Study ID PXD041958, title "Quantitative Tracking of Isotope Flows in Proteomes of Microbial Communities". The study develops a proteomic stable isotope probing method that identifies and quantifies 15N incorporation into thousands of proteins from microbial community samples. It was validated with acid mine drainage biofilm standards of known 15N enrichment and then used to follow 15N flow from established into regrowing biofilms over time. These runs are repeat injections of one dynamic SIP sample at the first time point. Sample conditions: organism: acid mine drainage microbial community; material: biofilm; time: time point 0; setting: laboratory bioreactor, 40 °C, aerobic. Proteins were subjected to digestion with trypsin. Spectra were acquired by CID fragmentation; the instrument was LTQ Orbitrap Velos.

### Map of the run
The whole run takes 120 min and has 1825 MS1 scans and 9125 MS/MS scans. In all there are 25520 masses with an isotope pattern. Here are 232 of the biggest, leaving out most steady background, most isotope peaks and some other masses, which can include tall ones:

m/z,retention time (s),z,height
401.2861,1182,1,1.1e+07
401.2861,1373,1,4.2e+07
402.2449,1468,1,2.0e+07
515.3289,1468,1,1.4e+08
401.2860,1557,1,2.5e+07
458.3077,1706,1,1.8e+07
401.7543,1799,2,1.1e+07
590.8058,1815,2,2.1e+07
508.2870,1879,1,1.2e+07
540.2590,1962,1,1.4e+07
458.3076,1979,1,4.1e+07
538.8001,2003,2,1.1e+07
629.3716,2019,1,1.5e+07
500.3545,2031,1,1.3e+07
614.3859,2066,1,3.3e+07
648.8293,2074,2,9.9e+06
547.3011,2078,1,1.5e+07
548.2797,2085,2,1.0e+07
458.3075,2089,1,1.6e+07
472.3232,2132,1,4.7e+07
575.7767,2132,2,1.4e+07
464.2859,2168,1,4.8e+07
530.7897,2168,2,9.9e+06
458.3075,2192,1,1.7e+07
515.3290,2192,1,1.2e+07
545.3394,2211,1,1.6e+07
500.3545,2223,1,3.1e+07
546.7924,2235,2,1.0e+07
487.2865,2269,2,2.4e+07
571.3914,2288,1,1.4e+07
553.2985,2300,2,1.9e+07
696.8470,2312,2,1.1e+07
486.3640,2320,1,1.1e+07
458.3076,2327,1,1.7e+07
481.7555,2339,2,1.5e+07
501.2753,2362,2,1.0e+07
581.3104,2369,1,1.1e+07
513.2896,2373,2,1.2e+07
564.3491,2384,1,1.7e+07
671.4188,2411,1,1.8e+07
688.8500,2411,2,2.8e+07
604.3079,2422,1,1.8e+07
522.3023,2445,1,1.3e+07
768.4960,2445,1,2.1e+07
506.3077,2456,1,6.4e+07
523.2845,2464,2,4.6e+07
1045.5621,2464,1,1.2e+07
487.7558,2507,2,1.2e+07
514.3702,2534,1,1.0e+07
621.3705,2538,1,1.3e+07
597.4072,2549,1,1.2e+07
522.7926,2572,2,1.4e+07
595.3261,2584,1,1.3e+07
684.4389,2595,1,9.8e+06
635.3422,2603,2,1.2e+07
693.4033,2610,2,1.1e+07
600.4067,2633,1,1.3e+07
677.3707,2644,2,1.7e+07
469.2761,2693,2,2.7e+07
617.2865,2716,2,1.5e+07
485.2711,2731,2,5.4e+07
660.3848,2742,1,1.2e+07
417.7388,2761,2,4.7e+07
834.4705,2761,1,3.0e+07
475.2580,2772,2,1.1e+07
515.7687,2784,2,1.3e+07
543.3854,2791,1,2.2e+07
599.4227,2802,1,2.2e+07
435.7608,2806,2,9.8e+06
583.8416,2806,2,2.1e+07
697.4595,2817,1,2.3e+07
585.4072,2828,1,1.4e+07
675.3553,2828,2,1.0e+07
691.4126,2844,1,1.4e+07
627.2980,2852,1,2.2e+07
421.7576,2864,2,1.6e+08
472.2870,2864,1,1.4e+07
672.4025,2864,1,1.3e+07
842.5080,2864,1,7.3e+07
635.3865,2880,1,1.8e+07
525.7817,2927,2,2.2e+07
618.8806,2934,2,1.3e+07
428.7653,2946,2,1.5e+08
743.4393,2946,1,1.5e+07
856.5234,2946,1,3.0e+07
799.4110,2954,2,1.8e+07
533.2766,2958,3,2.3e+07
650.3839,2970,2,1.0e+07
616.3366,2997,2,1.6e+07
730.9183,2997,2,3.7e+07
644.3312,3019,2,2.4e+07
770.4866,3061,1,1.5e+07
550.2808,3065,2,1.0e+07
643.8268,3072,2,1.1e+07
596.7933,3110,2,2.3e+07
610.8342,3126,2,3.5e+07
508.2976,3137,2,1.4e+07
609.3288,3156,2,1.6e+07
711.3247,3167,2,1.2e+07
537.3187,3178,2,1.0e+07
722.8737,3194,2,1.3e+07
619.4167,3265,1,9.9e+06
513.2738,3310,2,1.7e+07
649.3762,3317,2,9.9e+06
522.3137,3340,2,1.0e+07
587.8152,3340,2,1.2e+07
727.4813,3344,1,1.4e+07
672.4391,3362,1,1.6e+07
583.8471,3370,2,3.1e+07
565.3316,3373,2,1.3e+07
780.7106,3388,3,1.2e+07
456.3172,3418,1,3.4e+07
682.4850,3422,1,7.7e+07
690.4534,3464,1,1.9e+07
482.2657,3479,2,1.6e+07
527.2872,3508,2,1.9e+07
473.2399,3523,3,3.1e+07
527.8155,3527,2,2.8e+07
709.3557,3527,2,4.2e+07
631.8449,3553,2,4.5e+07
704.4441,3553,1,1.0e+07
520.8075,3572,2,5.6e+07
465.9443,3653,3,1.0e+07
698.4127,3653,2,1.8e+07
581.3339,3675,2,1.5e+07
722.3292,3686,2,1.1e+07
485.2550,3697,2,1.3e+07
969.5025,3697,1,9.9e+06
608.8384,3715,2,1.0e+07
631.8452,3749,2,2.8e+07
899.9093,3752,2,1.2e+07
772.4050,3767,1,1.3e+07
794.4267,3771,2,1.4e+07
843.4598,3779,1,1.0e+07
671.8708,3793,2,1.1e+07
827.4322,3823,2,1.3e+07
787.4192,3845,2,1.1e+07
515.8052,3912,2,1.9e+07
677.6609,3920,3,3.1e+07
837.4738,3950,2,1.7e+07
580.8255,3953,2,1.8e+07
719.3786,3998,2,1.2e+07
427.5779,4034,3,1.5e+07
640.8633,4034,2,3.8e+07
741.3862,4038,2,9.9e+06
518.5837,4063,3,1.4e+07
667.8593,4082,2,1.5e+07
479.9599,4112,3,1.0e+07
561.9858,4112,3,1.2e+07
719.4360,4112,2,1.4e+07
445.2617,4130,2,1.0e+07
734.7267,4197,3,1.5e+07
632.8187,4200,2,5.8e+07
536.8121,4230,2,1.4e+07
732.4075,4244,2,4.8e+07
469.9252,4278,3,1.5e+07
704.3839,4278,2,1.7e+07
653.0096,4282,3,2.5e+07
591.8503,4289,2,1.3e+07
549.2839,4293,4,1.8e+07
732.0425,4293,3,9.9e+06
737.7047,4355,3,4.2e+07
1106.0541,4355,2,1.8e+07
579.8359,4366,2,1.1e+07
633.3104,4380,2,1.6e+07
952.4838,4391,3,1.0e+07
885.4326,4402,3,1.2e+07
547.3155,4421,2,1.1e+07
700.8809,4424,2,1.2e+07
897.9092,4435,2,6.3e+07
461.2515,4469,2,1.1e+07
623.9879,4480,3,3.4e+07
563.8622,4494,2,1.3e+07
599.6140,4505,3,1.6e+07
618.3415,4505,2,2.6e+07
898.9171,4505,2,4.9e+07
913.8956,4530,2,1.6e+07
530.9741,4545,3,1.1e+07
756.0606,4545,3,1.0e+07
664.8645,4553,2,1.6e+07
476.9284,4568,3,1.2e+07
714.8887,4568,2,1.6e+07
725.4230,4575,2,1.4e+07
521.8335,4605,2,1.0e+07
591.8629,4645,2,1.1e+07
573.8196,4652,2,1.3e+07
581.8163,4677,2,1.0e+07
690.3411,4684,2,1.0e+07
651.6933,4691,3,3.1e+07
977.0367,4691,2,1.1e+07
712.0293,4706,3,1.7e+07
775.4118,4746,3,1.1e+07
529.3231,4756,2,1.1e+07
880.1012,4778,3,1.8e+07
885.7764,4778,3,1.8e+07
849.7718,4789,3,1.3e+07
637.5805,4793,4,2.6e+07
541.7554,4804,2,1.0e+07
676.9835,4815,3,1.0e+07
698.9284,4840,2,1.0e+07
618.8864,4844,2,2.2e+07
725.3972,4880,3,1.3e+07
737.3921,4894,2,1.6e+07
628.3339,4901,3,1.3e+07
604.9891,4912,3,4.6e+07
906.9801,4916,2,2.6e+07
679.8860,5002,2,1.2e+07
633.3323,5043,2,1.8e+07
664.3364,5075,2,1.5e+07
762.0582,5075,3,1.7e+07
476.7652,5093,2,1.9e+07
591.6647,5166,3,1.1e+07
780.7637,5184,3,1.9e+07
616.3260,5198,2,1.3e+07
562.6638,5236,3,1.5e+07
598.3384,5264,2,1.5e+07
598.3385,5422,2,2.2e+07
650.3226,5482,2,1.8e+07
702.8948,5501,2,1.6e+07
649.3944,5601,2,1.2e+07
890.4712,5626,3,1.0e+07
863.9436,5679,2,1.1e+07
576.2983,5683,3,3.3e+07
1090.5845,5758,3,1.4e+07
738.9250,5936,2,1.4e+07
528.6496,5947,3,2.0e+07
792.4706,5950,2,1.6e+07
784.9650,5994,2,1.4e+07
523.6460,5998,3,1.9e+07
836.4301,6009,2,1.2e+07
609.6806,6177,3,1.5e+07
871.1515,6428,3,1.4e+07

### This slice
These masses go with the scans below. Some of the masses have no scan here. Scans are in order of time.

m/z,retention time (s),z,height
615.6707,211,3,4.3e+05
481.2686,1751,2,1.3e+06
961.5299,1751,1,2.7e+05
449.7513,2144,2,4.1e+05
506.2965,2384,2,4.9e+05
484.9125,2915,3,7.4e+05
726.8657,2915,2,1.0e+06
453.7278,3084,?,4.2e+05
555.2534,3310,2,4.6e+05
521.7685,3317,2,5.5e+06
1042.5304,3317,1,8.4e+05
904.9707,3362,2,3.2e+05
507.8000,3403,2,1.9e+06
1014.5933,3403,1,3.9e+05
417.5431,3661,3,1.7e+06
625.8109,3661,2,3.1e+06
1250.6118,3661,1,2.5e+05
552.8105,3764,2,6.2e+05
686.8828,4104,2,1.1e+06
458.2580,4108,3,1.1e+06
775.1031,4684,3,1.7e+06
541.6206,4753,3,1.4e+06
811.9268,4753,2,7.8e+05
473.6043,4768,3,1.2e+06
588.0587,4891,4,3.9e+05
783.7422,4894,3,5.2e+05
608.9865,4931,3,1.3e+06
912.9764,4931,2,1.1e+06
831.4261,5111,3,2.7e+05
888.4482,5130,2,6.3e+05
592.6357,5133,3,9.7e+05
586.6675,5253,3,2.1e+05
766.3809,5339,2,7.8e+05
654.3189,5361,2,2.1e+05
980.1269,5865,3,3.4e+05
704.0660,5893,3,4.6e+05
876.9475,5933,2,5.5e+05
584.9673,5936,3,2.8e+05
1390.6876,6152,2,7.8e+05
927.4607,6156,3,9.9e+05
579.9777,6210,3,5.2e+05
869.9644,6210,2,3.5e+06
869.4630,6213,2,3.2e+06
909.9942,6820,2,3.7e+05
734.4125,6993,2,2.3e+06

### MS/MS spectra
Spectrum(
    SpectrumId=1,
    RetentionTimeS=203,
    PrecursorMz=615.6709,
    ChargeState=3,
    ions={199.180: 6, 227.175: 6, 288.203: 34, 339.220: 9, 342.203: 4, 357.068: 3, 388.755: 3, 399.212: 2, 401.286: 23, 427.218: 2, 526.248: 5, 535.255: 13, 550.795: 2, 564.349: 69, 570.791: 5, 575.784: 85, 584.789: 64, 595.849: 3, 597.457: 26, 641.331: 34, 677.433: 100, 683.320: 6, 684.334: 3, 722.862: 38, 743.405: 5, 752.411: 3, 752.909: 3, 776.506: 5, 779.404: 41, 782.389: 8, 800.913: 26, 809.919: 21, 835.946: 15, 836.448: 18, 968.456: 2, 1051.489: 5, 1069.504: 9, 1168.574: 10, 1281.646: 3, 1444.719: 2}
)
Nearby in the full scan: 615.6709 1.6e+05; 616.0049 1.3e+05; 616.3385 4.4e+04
Peptide matches:
  LIDPDEVADTVLYLIR [secure]
What each peak is:
mz,ion
199.180,a2
227.175,b2
288.203,y2
339.220,y5 2+
342.203,b3
388.755,y6 2+
401.286,y3
564.349,y4
677.433,y5
683.320,b6
743.405,y13-H2O 2+
752.411,y13 2+
752.909,y13 2+ M+1
776.506,y6
782.389,b7
800.913,y14-H2O 2+
809.919,y14 2+
968.456,b9
1051.489,b10-H2O
1069.504,b10
1168.574,b11
1281.646,b12
1444.719,b13

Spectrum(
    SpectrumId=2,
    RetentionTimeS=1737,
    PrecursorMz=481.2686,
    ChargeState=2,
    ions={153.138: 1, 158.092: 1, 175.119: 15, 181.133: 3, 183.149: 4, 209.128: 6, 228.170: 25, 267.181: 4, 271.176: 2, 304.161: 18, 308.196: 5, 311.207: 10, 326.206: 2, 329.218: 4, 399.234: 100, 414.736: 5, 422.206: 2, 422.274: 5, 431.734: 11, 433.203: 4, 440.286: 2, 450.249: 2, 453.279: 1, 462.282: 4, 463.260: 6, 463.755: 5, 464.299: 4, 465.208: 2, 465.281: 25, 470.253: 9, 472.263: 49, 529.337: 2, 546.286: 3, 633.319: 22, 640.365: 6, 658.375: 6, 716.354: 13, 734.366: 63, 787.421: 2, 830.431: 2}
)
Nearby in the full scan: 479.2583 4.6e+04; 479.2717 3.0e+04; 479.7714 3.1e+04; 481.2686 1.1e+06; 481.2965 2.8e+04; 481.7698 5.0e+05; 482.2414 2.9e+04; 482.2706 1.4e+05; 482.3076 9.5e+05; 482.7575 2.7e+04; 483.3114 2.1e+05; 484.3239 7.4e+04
Peptide matches:
  VKTSIEER [secure]
What each peak is:
mz,ion
158.092,y1-NH3
175.119,y1
228.170,b2
304.161,y2
311.207,b3-H2O
329.218,b3
431.734,y7 2+
433.203,y3
472.263,p-H2O 2+
529.337,b5
546.286,y4
633.319,y5
640.365,b6-H2O
658.375,b6
716.354,y6-H2O
734.366,y6
787.421,b7

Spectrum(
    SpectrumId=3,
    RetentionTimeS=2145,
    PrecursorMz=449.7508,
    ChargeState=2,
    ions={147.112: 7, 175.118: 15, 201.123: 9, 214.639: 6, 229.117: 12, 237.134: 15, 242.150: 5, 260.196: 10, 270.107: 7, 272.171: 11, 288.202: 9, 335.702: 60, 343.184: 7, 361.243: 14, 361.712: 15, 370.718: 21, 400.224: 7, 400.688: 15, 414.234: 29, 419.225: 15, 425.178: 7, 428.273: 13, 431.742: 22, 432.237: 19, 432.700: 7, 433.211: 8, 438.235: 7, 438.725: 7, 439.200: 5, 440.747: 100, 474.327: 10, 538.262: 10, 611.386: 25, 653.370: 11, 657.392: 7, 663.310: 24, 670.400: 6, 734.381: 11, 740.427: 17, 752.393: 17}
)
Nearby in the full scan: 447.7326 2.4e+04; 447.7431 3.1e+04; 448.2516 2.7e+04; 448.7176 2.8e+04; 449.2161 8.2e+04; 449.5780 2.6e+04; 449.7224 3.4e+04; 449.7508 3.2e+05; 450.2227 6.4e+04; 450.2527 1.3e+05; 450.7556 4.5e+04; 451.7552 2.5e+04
Peptide matches:
  ASEHITLK [secure]
What each peak is:
mz,ion
147.112,y1
260.196,y2
270.107,b3-H2O
361.243,y3
361.712,y6-H2O 2+
370.718,y6 2+
414.234,y7 2+
425.178,b4
440.747,p-H2O 2+
474.327,y4
538.262,b5
611.386,y5
734.381,b7-H2O
740.427,y6
752.393,b7

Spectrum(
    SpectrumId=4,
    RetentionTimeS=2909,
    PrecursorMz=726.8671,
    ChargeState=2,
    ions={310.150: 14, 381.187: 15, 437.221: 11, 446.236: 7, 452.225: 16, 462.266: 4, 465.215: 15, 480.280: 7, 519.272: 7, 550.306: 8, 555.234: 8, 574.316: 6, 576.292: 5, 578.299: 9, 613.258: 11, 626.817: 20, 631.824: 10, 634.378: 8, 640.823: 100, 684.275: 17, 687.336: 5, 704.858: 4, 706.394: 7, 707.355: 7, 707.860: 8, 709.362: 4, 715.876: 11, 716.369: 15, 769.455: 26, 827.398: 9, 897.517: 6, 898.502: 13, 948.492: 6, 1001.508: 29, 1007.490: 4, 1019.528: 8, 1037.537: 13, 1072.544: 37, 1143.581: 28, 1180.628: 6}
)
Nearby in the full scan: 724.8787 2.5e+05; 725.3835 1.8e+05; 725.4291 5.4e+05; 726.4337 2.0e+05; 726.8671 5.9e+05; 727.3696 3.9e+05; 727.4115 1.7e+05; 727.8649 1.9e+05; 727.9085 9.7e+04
Peptide matches:
  TAHAACQ[Deamidated]PIIAAQ[Deamidated]R [secure]
What each peak is:
mz,ion
310.150,b3
381.187,b4
446.236,y4
452.225,b5
555.234,b6
640.823,y12 2+
684.275,b7
769.455,y7
898.502,y8
1001.508,y9
1007.490,b10
1072.544,y10
1143.581,y11

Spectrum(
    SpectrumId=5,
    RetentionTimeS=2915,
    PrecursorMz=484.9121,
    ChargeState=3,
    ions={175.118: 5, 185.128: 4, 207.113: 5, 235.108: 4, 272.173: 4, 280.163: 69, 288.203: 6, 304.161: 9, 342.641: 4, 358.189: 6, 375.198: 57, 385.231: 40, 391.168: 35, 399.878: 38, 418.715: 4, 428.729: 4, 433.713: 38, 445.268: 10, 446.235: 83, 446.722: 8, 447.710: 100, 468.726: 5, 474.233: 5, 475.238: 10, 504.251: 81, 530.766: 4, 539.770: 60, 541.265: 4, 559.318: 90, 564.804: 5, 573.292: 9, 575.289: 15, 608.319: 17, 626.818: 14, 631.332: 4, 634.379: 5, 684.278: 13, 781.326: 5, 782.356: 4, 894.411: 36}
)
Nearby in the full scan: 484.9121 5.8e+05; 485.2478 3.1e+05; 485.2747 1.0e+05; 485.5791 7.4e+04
Peptide matches:
  TAHAACQ[Deamidated]PIIAAQ[Deamidated]R [probable]
What each peak is:
mz,ion
175.118,y1
185.128,int IA
280.163,y5 2+
304.161,y2
342.641,b7 2+
375.198,y3
385.231,y7 2+
391.168,b8 2+
446.235,y4
447.710,b9 2+
504.251,b10 2+
530.766,b11-H2O 2+
539.770,b11 2+
559.318,y5
575.289,b12 2+
684.278,b7
781.326,b8
894.411,b9

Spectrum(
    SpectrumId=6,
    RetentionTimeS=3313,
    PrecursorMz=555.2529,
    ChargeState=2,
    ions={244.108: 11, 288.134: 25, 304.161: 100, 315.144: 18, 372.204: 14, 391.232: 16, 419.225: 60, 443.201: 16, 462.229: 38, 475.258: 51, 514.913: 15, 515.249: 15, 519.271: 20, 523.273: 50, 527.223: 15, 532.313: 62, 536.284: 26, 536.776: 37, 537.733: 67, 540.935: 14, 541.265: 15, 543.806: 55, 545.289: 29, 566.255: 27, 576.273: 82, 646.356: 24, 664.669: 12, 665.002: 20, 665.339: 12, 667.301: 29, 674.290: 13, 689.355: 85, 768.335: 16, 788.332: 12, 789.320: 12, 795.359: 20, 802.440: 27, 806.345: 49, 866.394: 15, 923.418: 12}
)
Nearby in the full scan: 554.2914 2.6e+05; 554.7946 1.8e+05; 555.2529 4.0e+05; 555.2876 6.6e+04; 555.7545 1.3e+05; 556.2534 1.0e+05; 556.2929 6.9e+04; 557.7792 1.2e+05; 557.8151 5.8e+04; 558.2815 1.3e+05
Peptide matches:
  WGAQTFDER [secure]
What each peak is:
mz,ion
244.108,b2
304.161,y2
315.144,b3
443.201,b4
527.223,b5-NH3
566.255,y4
667.301,y5
674.290,b6-NH3
788.332,b7-H2O
789.320,b7-NH3
795.359,y6
806.345,b7
866.394,y7
923.418,y8

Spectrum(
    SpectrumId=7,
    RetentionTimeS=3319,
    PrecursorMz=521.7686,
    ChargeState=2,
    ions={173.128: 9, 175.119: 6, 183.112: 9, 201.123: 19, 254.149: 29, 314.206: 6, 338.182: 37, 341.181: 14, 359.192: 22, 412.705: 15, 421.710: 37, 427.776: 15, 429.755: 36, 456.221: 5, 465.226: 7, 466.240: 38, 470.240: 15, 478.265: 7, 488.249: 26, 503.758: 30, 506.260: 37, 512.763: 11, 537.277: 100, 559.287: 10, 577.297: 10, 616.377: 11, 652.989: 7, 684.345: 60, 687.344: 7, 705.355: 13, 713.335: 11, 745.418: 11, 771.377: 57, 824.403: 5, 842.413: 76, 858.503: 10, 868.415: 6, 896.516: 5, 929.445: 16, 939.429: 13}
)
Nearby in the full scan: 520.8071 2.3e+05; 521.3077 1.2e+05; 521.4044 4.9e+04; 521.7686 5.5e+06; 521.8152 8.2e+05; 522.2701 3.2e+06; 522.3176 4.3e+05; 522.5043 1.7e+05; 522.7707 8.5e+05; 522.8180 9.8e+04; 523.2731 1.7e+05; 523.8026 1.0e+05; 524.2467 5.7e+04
Peptide matches:
  LSASFAQYR [secure]
What each peak is:
mz,ion
173.128,a2
175.119,y1
183.112,b2-H2O
201.123,b2
254.149,b3-H2O
338.182,y2
341.181,b4-H2O
359.192,b4
412.705,y7-H2O 2+
421.710,y7 2+
456.221,y8-H2O 2+
465.226,y8 2+
466.240,y3
478.265,a5
488.249,b5-H2O
506.260,b5
512.763,p-H2O 2+
537.277,y4
559.287,b6-H2O
577.297,b6
684.345,y5
687.344,b7-H2O
705.355,b7
771.377,y6
824.403,y7-H2O
842.413,y7
868.415,b8
929.445,y8

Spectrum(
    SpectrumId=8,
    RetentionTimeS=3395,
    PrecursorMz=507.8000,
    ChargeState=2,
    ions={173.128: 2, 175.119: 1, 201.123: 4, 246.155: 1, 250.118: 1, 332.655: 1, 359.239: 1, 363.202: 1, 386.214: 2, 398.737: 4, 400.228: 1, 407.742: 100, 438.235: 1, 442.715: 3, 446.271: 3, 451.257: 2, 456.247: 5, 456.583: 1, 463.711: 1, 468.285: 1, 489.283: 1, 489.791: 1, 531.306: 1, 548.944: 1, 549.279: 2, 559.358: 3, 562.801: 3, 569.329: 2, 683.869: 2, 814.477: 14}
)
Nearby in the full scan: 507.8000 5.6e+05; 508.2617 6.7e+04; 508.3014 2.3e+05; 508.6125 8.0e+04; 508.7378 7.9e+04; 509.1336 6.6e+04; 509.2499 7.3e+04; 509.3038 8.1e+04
Peptide matches:
  ISPSALSIAR [secure]
What each peak is:
mz,ion
173.128,a2
175.119,y1
201.123,b2
246.155,y2
359.239,y3
398.737,y8-H2O 2+
407.742,y8 2+
438.235,b5-H2O
446.271,y4
451.257,y9 2+
456.247,b5
559.358,y5
569.329,b6
814.477,y8

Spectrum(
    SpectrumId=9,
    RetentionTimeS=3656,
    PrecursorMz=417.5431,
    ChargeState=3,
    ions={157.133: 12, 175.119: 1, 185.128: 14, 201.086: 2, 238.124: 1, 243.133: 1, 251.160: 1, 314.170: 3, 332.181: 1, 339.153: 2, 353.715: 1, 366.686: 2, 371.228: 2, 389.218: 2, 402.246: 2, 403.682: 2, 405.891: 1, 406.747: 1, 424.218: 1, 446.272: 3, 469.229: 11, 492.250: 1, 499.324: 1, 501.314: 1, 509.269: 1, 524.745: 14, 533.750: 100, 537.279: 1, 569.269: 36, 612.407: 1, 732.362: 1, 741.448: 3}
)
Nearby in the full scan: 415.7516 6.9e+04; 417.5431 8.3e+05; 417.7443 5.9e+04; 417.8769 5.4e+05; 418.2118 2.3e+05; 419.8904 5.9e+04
Peptide matches:
  LAEIFSDHYR [secure]
What each peak is:
mz,ion
157.133,a2
175.119,y1
185.128,b2
201.086,int AE
238.124,y3 2+
243.133,int EI
314.170,b3
339.153,y5 2+
403.682,y6-H2O 2+
469.229,y7 2+
524.745,y8-H2O 2+
533.750,y8 2+
569.269,y9 2+

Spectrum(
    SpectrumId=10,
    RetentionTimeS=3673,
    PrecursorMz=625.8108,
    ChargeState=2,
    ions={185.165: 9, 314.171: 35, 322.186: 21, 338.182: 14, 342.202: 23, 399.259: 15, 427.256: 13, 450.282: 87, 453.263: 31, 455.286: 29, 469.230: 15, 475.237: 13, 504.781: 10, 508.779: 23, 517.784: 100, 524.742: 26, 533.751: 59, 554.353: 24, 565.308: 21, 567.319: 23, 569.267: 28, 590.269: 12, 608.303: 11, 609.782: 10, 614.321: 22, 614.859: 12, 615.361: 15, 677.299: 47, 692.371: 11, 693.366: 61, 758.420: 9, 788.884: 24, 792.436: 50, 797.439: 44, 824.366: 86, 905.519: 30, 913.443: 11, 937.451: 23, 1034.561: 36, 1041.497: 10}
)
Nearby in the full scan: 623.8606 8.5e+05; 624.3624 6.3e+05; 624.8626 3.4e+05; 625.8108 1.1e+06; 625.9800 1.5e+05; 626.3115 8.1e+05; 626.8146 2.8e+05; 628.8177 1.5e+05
The same neutral mass as scan 9, at another charge and at about the same time. The peaks in common include scan 9's b3, y7 2+, y8 2+ and y9 2+.
Peptide matches:
  LAEIFSDHYR [secure]
What each peak is:
mz,ion
314.171,b3
338.182,y2
399.259,a4
427.256,b4
469.230,y7 2+
475.237,y3
524.742,y8-H2O 2+
533.751,y8 2+
569.267,y9 2+
590.269,y4
677.299,y5
824.366,y6
913.443,b8
937.451,y7

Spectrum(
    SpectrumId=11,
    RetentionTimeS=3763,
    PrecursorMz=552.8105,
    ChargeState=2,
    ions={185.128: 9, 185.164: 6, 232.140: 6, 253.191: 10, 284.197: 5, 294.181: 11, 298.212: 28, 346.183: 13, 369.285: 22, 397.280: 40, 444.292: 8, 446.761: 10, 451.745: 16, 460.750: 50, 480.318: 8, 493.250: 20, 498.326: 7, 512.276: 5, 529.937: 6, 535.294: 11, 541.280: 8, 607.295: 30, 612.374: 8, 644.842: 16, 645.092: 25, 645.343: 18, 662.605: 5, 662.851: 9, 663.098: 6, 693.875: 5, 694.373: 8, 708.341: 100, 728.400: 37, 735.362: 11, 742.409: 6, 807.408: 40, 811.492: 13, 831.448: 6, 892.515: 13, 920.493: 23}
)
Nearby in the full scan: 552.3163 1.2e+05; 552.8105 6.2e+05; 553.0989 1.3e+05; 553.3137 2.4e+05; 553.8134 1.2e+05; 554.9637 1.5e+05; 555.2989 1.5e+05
Peptide matches:
  IALVTNFNGR [secure]
What each peak is:
mz,ion
185.128,b2
232.140,y2
284.197,int ALV
298.212,b3
346.183,y3
369.285,a4
397.280,b4
451.745,y8-H2O 2+
460.750,y8 2+
480.318,b5-H2O
493.250,y4
498.326,b5
607.295,y5
612.374,b6
708.341,y6
742.409,b7-NH3
807.408,y7
920.493,y8

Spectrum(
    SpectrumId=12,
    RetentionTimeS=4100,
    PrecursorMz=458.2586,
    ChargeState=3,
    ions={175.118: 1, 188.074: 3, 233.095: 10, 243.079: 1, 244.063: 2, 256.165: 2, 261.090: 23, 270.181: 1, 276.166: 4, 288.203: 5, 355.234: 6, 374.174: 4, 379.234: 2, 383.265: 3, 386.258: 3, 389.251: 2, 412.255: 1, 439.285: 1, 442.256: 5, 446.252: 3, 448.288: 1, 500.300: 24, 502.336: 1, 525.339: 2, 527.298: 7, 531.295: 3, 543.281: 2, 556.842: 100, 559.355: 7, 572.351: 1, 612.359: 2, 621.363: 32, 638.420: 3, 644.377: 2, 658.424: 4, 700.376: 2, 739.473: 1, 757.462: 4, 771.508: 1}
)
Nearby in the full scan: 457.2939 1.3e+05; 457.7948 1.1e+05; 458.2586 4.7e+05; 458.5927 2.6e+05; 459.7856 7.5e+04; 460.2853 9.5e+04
Peptide matches:
  MEIAANVVKELR [probable]
What each peak is:
mz,ion
175.118,y1
233.095,a2
243.079,b2-H2O
256.165,int IAA
261.090,b2
288.203,y2
374.174,b3
500.300,y9 2+
543.281,b10 2+
556.842,y10 2+
612.359,y11-H2O 2+
621.363,y11 2+

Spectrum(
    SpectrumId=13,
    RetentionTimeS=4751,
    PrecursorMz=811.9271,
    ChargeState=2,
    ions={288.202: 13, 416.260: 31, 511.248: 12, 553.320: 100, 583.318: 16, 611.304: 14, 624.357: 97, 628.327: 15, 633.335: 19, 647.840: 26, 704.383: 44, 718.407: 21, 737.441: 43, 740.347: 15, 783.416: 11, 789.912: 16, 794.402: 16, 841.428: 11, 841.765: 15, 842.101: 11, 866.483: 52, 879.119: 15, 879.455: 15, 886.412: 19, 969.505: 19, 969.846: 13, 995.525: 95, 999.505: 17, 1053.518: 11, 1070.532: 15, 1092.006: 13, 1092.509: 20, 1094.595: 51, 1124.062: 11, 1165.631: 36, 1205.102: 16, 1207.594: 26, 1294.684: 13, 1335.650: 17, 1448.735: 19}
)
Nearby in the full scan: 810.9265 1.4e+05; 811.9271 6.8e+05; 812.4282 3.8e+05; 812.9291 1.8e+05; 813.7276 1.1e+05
Peptide matches:
  TNLEAVEEIAHQLR [secure]
What each peak is:
mz,ion
288.202,y2
416.260,y3
511.248,b5-H2O
553.320,y4
583.318,y10 2+
611.304,b6-NH3
624.357,y5
628.327,b6
647.840,y11 2+
704.383,y12 2+
737.441,y6
740.347,b7-NH3
866.483,y7
886.412,b8
995.525,y8
999.505,b9
1053.518,b10-NH3
1070.532,b10
1094.595,y9
1165.631,y10
1207.594,b11
1294.684,y11
1335.650,b12
1448.735,b13

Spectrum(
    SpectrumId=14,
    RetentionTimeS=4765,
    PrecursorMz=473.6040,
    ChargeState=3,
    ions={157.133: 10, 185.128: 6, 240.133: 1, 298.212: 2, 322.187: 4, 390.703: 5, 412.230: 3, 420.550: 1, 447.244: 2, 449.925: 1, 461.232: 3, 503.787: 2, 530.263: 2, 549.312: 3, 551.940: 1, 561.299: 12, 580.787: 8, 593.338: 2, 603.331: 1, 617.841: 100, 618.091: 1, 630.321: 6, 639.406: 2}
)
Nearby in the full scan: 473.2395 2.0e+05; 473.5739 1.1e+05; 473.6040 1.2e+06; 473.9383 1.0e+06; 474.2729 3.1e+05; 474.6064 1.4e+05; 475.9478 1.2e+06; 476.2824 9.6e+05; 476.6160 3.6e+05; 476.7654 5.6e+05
Peptide matches:
  AILDLISQKN[Deamidated]FR [uncertain]
  AILDLISQ[Deamidated]KNFR [uncertain]
Positional isomers that this scan does not fully resolve.
What each peak is (first sequence):
mz,ion
157.133,a2
185.128,b2
298.212,b3
322.187,y2
390.703,y6 2+
412.230,y10 3+
447.244,y7 2+
449.925,y11 3+
503.787,y8 2+
549.312,b10 2+
561.299,y9 2+
617.841,y10 2+
639.406,b6

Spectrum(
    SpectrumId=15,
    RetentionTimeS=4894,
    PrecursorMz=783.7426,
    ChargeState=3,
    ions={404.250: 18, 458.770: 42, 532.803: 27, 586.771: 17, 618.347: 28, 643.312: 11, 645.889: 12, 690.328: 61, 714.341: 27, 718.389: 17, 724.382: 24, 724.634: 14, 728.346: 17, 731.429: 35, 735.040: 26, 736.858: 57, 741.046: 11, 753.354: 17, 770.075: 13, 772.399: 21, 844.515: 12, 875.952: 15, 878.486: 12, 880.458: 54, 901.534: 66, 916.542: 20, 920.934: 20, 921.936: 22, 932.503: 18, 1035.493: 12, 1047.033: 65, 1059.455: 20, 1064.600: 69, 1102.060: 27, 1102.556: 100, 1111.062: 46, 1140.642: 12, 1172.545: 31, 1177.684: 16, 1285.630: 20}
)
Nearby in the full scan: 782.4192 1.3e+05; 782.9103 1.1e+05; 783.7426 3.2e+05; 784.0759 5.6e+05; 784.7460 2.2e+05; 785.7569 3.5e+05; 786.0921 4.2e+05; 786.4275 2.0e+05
Peptide matches:
  KQGGDIDDTELIYGIIVDKEK [secure]
What each peak is:
mz,ion
404.250,y3
532.803,y9 2+
586.771,b11 2+
618.347,y5
643.312,b12 2+
645.889,y11 2+
714.341,b7
731.429,y6
741.046,y20 3+
753.354,b14 2+
844.515,y7
875.952,y15 2+
901.534,y8
932.503,y16 2+
1047.033,y19 2+
1059.455,b10
1064.600,y9
1102.060,b20 2+
1102.556,y20-NH3 2+
1111.062,y20 2+
1172.545,b11
1177.684,y10
1285.630,b12

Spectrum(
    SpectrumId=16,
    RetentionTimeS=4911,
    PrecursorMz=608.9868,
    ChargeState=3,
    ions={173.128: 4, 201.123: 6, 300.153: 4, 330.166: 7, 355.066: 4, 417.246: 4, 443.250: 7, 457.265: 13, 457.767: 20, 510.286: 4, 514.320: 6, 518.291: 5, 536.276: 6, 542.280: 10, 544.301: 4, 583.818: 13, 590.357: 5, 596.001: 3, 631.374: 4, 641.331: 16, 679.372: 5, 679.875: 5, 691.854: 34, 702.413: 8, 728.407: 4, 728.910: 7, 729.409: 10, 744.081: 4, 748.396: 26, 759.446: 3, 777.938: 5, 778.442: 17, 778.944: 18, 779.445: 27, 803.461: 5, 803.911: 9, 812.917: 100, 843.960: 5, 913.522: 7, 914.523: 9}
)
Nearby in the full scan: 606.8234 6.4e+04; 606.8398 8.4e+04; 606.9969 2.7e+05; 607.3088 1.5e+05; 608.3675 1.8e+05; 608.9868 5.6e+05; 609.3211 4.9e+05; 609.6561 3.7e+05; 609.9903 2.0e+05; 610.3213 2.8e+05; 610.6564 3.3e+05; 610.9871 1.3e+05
Peptide matches:
  SIELTDFHPPDTLLAR [probable]
What each peak is:
mz,ion
173.128,a2
201.123,b2
330.166,b3
443.250,b4
457.265,int IELT
510.286,y9 2+
542.280,y14 3+
544.301,b5
583.818,y10 2+
641.331,y11 2+
691.854,y12 2+
748.396,y13 2+
803.911,y14-H2O 2+
812.917,y14 2+

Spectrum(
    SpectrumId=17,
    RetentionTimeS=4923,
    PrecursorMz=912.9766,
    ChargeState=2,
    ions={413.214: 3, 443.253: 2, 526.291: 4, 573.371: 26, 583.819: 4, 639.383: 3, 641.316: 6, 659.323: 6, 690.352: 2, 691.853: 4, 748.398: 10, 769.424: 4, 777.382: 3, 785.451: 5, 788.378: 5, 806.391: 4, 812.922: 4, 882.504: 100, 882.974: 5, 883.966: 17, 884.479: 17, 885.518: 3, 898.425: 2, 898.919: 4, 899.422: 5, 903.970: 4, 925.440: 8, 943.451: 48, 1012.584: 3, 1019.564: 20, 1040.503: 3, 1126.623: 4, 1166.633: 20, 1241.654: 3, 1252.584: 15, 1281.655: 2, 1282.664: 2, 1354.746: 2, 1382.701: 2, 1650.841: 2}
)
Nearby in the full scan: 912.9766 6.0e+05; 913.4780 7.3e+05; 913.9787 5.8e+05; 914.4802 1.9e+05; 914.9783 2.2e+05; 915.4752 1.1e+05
The same neutral mass as scan 16, at another charge and at about the same time. Recurring here: scan 16's b4, y10 2+, y12 2+, y13 2+ and y14 2+.
Peptide matches:
  SIELTDFHPPDTLLAR [secure]
What each peak is:
mz,ion
443.253,b4
526.291,b5-H2O
573.371,y5
583.819,y10 2+
641.316,b6-H2O
659.323,b6
691.853,y12 2+
748.398,y13 2+
785.451,y7
788.378,b7-H2O
806.391,b7
812.922,y14 2+
882.504,y8
903.970,p-H2O 2+
925.440,b8-H2O
943.451,b8
1019.564,y9
1040.503,b9
1166.633,y10
1252.584,b11
1281.655,y11
1282.664,y11 M+1
1382.701,y12
1650.841,b15

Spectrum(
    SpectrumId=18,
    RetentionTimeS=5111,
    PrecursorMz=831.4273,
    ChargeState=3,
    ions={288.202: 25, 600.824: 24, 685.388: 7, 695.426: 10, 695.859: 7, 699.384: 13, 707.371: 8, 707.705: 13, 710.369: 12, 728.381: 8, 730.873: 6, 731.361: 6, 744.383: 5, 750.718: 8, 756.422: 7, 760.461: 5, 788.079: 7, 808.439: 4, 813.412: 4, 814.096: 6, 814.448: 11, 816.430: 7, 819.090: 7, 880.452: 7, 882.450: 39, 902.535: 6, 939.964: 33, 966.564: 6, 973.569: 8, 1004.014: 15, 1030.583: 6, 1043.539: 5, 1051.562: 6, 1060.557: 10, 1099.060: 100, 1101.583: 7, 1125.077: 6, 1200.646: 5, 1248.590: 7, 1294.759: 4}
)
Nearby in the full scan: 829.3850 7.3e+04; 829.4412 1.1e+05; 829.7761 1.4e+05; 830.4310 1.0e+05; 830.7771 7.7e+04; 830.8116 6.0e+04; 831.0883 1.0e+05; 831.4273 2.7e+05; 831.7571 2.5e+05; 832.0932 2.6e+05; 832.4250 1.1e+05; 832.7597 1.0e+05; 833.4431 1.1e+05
Peptide matches:
  EIELKDPYENMGAQLVKEVASK via the M+1 peak [probable]
What each peak is:
mz,ion
707.371,y19 3+
707.705,y19 3+ M+1
710.369,b6-H2O
728.381,b6
760.461,y7
788.079,y21 3+
882.450,y16 2+
939.964,y17 2+
1004.014,y18 2+
1051.562,y19-H2O 2+
1060.557,y19 2+
1125.077,y20 2+

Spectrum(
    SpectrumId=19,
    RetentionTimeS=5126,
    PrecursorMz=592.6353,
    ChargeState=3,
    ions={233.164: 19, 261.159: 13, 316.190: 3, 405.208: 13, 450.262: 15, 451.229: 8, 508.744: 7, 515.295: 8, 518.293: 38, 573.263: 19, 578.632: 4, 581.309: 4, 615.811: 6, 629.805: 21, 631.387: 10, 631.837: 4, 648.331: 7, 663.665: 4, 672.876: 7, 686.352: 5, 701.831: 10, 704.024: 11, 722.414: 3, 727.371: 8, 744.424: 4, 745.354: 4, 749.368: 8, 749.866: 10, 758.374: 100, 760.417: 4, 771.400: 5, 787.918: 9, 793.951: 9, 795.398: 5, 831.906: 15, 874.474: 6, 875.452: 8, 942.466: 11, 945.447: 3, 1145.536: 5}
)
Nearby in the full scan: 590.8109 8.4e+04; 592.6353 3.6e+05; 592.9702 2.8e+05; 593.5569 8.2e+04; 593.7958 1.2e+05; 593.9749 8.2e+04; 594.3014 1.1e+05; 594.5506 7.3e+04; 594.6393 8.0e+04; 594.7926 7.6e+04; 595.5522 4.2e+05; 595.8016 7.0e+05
Peptide matches:
  LFLNHFQ[Deamidated]DELINSGK [outside chance]
  IFLNHFQ[Deamidated]DELINSGK [outside chance]
  LFLN[Deamidated]HFQDELINSGK [outside chance]
What each peak is (first sequence):
mz,ion
233.164,a2
261.159,b2
316.190,y6 2+
405.208,y4
451.229,b7 2+
508.744,b8 2+
518.293,y5
573.263,b9 2+
629.805,b10 2+
686.352,b11 2+
701.831,y12 2+
749.368,y13-H2O 2+
749.866,y13-NH3 2+
758.374,y13 2+
760.417,y7
831.906,y14 2+
875.452,y8
1145.536,b9

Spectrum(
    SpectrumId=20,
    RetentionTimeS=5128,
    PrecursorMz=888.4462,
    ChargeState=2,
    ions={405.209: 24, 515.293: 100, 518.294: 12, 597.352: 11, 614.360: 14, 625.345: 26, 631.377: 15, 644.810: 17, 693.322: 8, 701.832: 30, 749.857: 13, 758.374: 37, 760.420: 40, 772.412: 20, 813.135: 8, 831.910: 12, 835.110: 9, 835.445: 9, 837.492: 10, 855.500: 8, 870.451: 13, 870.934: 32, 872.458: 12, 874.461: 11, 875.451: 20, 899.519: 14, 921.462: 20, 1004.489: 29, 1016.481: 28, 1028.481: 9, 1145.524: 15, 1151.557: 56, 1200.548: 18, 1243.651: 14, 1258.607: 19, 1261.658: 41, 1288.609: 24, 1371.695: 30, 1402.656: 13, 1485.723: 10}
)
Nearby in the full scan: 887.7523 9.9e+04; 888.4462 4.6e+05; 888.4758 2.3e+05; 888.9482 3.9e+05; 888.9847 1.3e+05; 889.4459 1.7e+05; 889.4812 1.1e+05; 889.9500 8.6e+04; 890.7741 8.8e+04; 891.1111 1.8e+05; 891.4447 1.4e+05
Peptide matches:
  LFLNHFQ[Deamidated]DELINSGK [uncertain]
  IFLNHFQ[Deamidated]DELINSGK [uncertain]
I/L variants: identical fragment masses.
What each peak is (first sequence):
mz,ion
405.209,y4
518.294,y5
597.352,a5
625.345,b5
631.377,y6
644.810,y11 2+
693.322,y12-NH3 2+
701.832,y12 2+
749.857,y13-NH3 2+
758.374,y13 2+
760.420,y7
772.412,b6
831.910,y14 2+
875.451,y8
1004.489,y9
1016.481,b8
1145.524,b9
1151.557,y10
1258.607,b10
1288.609,y11
1371.695,b11
1402.656,y12
1485.723,b12

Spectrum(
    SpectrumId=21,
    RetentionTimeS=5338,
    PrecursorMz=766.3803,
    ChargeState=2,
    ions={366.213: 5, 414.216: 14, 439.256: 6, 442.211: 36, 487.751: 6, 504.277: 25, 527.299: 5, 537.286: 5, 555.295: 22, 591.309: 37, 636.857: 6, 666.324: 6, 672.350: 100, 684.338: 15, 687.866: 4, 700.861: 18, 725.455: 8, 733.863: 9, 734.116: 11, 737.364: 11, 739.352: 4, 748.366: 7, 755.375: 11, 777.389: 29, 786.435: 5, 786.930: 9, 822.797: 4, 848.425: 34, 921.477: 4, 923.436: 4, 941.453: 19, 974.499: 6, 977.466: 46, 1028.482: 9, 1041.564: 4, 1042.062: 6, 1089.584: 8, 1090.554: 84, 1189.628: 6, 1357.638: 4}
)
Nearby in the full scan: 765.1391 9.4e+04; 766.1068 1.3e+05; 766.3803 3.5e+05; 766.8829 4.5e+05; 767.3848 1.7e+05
Peptide matches:
  MGPGVLEAWSSLER [secure]
What each peak is:
mz,ion
414.216,a5
442.211,b5
504.277,y4
527.299,a6
537.286,b6-H2O
555.295,b6
591.309,y5
666.324,b7-H2O
672.350,y12 2+
684.338,b7
700.861,y13 2+
737.364,b8-H2O
755.375,b8
777.389,y6
848.425,y7
923.436,b9-H2O
941.453,b9
977.466,y8
1028.482,b10
1090.554,y9
1189.628,y10
1357.638,b13

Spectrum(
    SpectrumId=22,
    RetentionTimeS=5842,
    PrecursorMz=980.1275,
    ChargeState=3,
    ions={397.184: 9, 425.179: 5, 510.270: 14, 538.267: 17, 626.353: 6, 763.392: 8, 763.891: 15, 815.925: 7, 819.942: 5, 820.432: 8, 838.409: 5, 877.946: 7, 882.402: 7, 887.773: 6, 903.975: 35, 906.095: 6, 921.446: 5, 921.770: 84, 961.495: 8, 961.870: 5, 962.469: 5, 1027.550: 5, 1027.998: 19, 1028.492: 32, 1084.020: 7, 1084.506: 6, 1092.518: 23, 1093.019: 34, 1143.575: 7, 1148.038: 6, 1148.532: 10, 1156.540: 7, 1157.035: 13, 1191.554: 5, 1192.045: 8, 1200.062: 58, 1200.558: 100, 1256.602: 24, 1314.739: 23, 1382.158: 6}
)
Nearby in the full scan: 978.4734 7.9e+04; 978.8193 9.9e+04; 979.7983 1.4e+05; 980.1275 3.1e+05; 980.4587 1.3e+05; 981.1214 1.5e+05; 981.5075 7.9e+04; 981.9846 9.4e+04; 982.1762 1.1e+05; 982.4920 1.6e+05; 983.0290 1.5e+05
Peptide matches: not identified

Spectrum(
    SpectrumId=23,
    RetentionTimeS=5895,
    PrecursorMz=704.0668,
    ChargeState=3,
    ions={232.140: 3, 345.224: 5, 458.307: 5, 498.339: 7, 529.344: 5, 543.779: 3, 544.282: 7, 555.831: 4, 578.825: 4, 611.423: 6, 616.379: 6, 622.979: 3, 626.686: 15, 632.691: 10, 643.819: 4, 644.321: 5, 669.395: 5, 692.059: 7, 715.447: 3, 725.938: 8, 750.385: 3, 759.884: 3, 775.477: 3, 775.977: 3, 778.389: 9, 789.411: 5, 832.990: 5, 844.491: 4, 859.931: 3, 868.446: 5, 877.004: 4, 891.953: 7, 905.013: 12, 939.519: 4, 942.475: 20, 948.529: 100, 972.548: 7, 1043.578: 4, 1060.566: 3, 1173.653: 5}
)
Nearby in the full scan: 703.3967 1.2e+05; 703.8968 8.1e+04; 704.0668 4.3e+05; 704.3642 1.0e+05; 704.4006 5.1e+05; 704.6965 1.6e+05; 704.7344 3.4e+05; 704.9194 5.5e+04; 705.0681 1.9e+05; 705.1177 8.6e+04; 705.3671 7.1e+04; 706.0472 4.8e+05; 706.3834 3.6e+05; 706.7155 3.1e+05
Peptide matches:
  TLSGSDVLNLRN[Deamidated]Q[Deamidated]VLPLLR [probable]
  TLSGSDVLN[Deamidated]LRNQ[Deamidated]VLPLLR [outside chance]
  TLSGSDVLN[Deamidated]LRN[Deamidated]QVLPLLR [outside chance]
Positional isomers that this scan does not fully resolve.
What each peak is (first sequence):
mz,ion
498.339,y4
555.831,y9 2+
578.825,b11 2+
611.423,y5
632.691,y17 3+
669.395,y11 2+
725.938,y12 2+
750.385,b14 2+
775.477,y13 2+
775.977,y13 2+ M+1
832.990,y14 2+
905.013,y16 2+
939.519,y17-H2O 2+
948.529,y17 2+

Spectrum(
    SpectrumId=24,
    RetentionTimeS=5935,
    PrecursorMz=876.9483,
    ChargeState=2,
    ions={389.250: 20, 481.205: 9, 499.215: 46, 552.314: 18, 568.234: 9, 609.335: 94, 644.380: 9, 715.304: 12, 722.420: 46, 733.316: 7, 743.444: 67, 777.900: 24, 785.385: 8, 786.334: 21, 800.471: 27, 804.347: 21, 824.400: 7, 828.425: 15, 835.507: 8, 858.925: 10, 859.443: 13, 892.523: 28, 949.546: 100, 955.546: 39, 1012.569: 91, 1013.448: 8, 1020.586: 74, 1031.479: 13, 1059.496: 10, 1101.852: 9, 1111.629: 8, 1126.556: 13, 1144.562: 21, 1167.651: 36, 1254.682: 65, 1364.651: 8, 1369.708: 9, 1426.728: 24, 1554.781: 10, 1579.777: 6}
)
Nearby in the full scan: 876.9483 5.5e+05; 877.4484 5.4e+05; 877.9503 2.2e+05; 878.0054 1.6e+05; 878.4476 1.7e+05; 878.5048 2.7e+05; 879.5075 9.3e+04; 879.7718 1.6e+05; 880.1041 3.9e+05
Peptide matches:
  PTGAGDSFAGGLLGYLTR [secure]
What each peak is:
mz,ion
389.250,y3
481.205,b6-H2O
499.215,b6
552.314,y4
568.234,b7-H2O
609.335,y5
715.304,b8-H2O
722.420,y6
733.316,b8
777.900,y16 2+
786.334,b9-H2O
804.347,b9
828.425,y17 2+
835.507,y7
892.523,y8
949.546,y9
1020.586,y10
1031.479,b12
1126.556,b13-H2O
1144.562,b13
1167.651,y11
1254.682,y12
1364.651,b15
1369.708,y13
1426.728,y14
1554.781,y16

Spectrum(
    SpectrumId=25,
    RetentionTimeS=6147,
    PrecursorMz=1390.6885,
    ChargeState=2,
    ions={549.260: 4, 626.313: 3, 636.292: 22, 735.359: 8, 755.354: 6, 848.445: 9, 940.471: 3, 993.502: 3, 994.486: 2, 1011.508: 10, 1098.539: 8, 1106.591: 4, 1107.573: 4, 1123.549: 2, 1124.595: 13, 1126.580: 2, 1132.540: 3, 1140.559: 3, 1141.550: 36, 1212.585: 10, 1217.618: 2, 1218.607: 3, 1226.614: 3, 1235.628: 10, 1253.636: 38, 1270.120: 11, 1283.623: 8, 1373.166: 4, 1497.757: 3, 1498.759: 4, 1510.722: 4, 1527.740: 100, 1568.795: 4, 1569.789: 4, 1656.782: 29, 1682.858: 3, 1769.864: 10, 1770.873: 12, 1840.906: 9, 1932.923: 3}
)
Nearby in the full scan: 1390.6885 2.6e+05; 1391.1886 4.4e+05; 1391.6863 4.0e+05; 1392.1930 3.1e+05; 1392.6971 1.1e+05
Peptide matches:
  IQSGLPASGEALEPFANSYLVSGWMR [secure]
What each peak is:
mz,ion
549.260,y4
636.292,y5
735.359,y6
848.445,y7
940.471,b10
993.502,b11-H2O
994.486,b11-NH3
1011.508,b11
1098.539,y9
1106.591,b12-H2O
1107.573,b12-NH3
1124.595,b12
1132.540,y21-H2O 2+
1141.550,y21 2+
1212.585,y10
1235.628,b13-H2O
1253.636,b13
1270.120,y24 2+
1283.623,y11
1497.757,b15
1498.759,b15 M+1
1510.722,y13-NH3
1527.740,y13
1568.795,b16
1569.789,b16 M+1
1656.782,y14
1769.864,b18
1770.873,b18 M+1
1840.906,y16
1932.923,b19

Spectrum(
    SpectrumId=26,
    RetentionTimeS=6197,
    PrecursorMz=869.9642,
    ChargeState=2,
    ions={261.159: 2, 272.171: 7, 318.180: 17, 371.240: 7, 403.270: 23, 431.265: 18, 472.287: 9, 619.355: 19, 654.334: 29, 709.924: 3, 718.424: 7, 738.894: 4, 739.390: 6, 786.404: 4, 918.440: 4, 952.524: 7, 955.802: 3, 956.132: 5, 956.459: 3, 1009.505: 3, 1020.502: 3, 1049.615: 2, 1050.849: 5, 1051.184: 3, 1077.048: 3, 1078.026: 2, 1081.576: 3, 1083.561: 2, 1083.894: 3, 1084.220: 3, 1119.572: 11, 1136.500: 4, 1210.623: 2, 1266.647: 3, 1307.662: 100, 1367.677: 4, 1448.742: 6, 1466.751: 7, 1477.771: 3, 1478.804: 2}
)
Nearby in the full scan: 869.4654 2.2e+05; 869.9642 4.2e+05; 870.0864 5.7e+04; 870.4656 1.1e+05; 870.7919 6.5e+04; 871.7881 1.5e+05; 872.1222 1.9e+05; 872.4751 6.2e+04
Peptide matches:
  LFGLPEESFVFTVPR via the M+1 peak [secure]
What each peak is:
mz,ion
261.159,b2
272.171,y2
318.180,b3
371.240,y3
403.270,a4
431.265,b4
472.287,y4
619.355,y5
654.334,y11 2+
718.424,y6
739.390,y13 2+
786.404,b7
952.524,y8
1020.502,b9
1081.576,y9
1119.572,b10
1266.647,b11
1307.662,y11
1367.677,b12
1448.742,b13-H2O
1466.751,b13
1477.771,y13

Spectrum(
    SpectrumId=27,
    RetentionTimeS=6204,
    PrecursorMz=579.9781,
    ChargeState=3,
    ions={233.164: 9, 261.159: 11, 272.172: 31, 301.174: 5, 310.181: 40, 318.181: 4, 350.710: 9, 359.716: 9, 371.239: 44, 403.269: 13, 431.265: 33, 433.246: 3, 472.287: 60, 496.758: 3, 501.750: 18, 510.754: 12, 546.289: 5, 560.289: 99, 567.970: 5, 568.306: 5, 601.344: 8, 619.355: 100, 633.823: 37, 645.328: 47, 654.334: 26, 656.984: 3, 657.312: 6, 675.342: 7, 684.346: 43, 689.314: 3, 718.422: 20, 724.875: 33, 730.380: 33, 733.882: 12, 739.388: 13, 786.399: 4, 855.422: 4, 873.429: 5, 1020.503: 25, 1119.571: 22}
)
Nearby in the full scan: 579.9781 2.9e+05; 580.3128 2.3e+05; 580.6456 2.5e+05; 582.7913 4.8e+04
Peptide matches:
  LFGLPEESFVFTVPR [secure]
What each peak is:
mz,ion
233.164,a2
261.159,b2
272.172,y2
301.174,y5-H2O 2+
310.181,y5 2+
318.181,b3
350.710,y6-H2O 2+
359.716,y6 2+
371.239,y3
403.269,a4
431.265,b4
433.246,y7 2+
472.287,y4
601.344,y5-H2O
619.355,y5
645.328,y11-H2O 2+
654.334,y11 2+
689.314,int PEESFV
718.422,y6
730.380,y13-H2O 2+
739.388,y13 2+
786.399,b7
855.422,b8-H2O
873.429,b8
1020.503,b9
1119.571,b10

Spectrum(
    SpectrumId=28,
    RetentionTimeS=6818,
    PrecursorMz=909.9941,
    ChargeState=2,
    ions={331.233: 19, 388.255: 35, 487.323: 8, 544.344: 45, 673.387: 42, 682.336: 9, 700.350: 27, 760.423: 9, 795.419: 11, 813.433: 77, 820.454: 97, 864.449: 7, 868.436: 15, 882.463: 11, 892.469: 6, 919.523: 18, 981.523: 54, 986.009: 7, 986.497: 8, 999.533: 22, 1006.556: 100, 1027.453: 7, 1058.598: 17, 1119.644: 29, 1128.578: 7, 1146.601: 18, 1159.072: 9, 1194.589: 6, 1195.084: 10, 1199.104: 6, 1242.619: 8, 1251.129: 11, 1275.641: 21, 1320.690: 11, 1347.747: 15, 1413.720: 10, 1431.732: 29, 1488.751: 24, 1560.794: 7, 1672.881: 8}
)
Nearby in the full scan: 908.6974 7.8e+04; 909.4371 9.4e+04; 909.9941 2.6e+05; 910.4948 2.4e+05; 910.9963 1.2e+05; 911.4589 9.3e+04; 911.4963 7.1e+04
Peptide matches:
  SGEVVDLISVFEGVGALK [secure]
What each peak is:
mz,ion
331.233,y3
388.255,y4
487.323,y5
544.344,y6
673.387,y7
682.336,b7-H2O
700.350,b7
795.419,b8-H2O
813.433,b8
820.454,y8
882.463,b9-H2O
919.523,y9
981.523,b10-H2O
999.533,b10
1006.556,y10
1119.644,y11
1146.601,b11
1275.641,b12
1347.747,y13
1413.720,b14-H2O
1431.732,b14
1488.751,b15
1672.881,b17

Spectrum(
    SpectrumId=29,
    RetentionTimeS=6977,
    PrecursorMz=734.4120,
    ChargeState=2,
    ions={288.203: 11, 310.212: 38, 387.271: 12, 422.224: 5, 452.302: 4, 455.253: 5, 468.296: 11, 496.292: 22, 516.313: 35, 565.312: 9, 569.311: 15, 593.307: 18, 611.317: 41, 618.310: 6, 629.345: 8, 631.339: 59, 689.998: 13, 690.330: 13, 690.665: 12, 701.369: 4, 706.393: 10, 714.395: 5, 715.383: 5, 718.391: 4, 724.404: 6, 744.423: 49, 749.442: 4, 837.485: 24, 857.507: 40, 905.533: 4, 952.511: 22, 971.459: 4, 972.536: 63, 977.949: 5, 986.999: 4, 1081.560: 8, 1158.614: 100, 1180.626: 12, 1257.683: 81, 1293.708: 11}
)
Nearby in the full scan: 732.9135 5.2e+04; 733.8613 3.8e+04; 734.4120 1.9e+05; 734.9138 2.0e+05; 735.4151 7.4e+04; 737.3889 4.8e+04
Peptide matches:
  PIVWDILDEVIR [secure]
What each peak is:
mz,ion
288.203,y2
310.212,b3
387.271,y3
468.296,a4
496.292,b4
516.313,y4
593.307,b5-H2O
611.317,b5
629.345,y10 2+
631.339,y5
706.393,b6-H2O
724.404,b6
744.423,y6
837.485,b7
857.507,y7
952.511,b8
972.536,y8
1081.560,b9
1158.614,y9
1180.626,b10
1257.683,y10
1293.708,b11

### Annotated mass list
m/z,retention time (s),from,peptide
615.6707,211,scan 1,LIDPDEVADTVLYLIR
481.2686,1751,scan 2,VKTSIEER
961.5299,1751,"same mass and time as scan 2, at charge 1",VKTSIEER
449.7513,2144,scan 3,ASEHITLK
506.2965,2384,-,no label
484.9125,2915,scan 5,TAHAACQ[Deamidated]PIIAAQ[Deamidated]R
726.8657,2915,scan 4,TAHAACQ[Deamidated]PIIAAQ[Deamidated]R
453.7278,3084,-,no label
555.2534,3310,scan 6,WGAQTFDER
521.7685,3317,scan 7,LSASFAQYR
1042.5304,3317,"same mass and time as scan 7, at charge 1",LSASFAQYR
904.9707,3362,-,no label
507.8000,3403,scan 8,ISPSALSIAR
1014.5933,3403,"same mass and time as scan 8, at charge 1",ISPSALSIAR
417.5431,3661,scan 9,LAEIFSDHYR
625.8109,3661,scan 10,LAEIFSDHYR
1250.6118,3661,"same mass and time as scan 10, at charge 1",LAEIFSDHYR
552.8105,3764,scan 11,IALVTNFNGR
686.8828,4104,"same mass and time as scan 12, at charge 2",MEIAANVVKELR
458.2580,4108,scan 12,MEIAANVVKELR
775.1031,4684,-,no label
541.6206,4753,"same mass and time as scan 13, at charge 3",TNLEAVEEIAHQLR
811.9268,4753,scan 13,TNLEAVEEIAHQLR
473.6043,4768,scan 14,AILDLISQKN[Deamidated]FR (site uncertain)
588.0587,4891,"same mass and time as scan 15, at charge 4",KQGGDIDDTELIYGIIVDKEK
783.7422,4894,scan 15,KQGGDIDDTELIYGIIVDKEK
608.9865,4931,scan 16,SIELTDFHPPDTLLAR
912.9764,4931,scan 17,SIELTDFHPPDTLLAR
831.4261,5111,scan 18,EIELKDPYENMGAQLVKEVASK via the M+1 peak
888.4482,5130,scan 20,LFLNHFQ[Deamidated]DELINSGK (I or L uncertain)
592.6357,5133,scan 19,LFLNHFQ[Deamidated]DELINSGK (site uncertain)
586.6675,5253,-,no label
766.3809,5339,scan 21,MGPGVLEAWSSLER
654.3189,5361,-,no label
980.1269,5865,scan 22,no label
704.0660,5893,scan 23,TLSGSDVLNLRN[Deamidated]Q[Deamidated]VLPLLR (site uncertain)
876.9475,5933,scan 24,PTGAGDSFAGGLLGYLTR
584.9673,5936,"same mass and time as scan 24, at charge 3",PTGAGDSFAGGLLGYLTR
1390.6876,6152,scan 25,IQSGLPASGEALEPFANSYLVSGWMR
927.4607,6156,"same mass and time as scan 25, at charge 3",IQSGLPASGEALEPFANSYLVSGWMR
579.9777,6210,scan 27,LFGLPEESFVFTVPR
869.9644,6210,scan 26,LFGLPEESFVFTVPR via the M+1 peak
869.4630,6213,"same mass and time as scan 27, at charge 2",LFGLPEESFVFTVPR
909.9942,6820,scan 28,SGEVVDLISVFEGVGALK
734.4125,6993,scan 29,PIVWDILDEVIR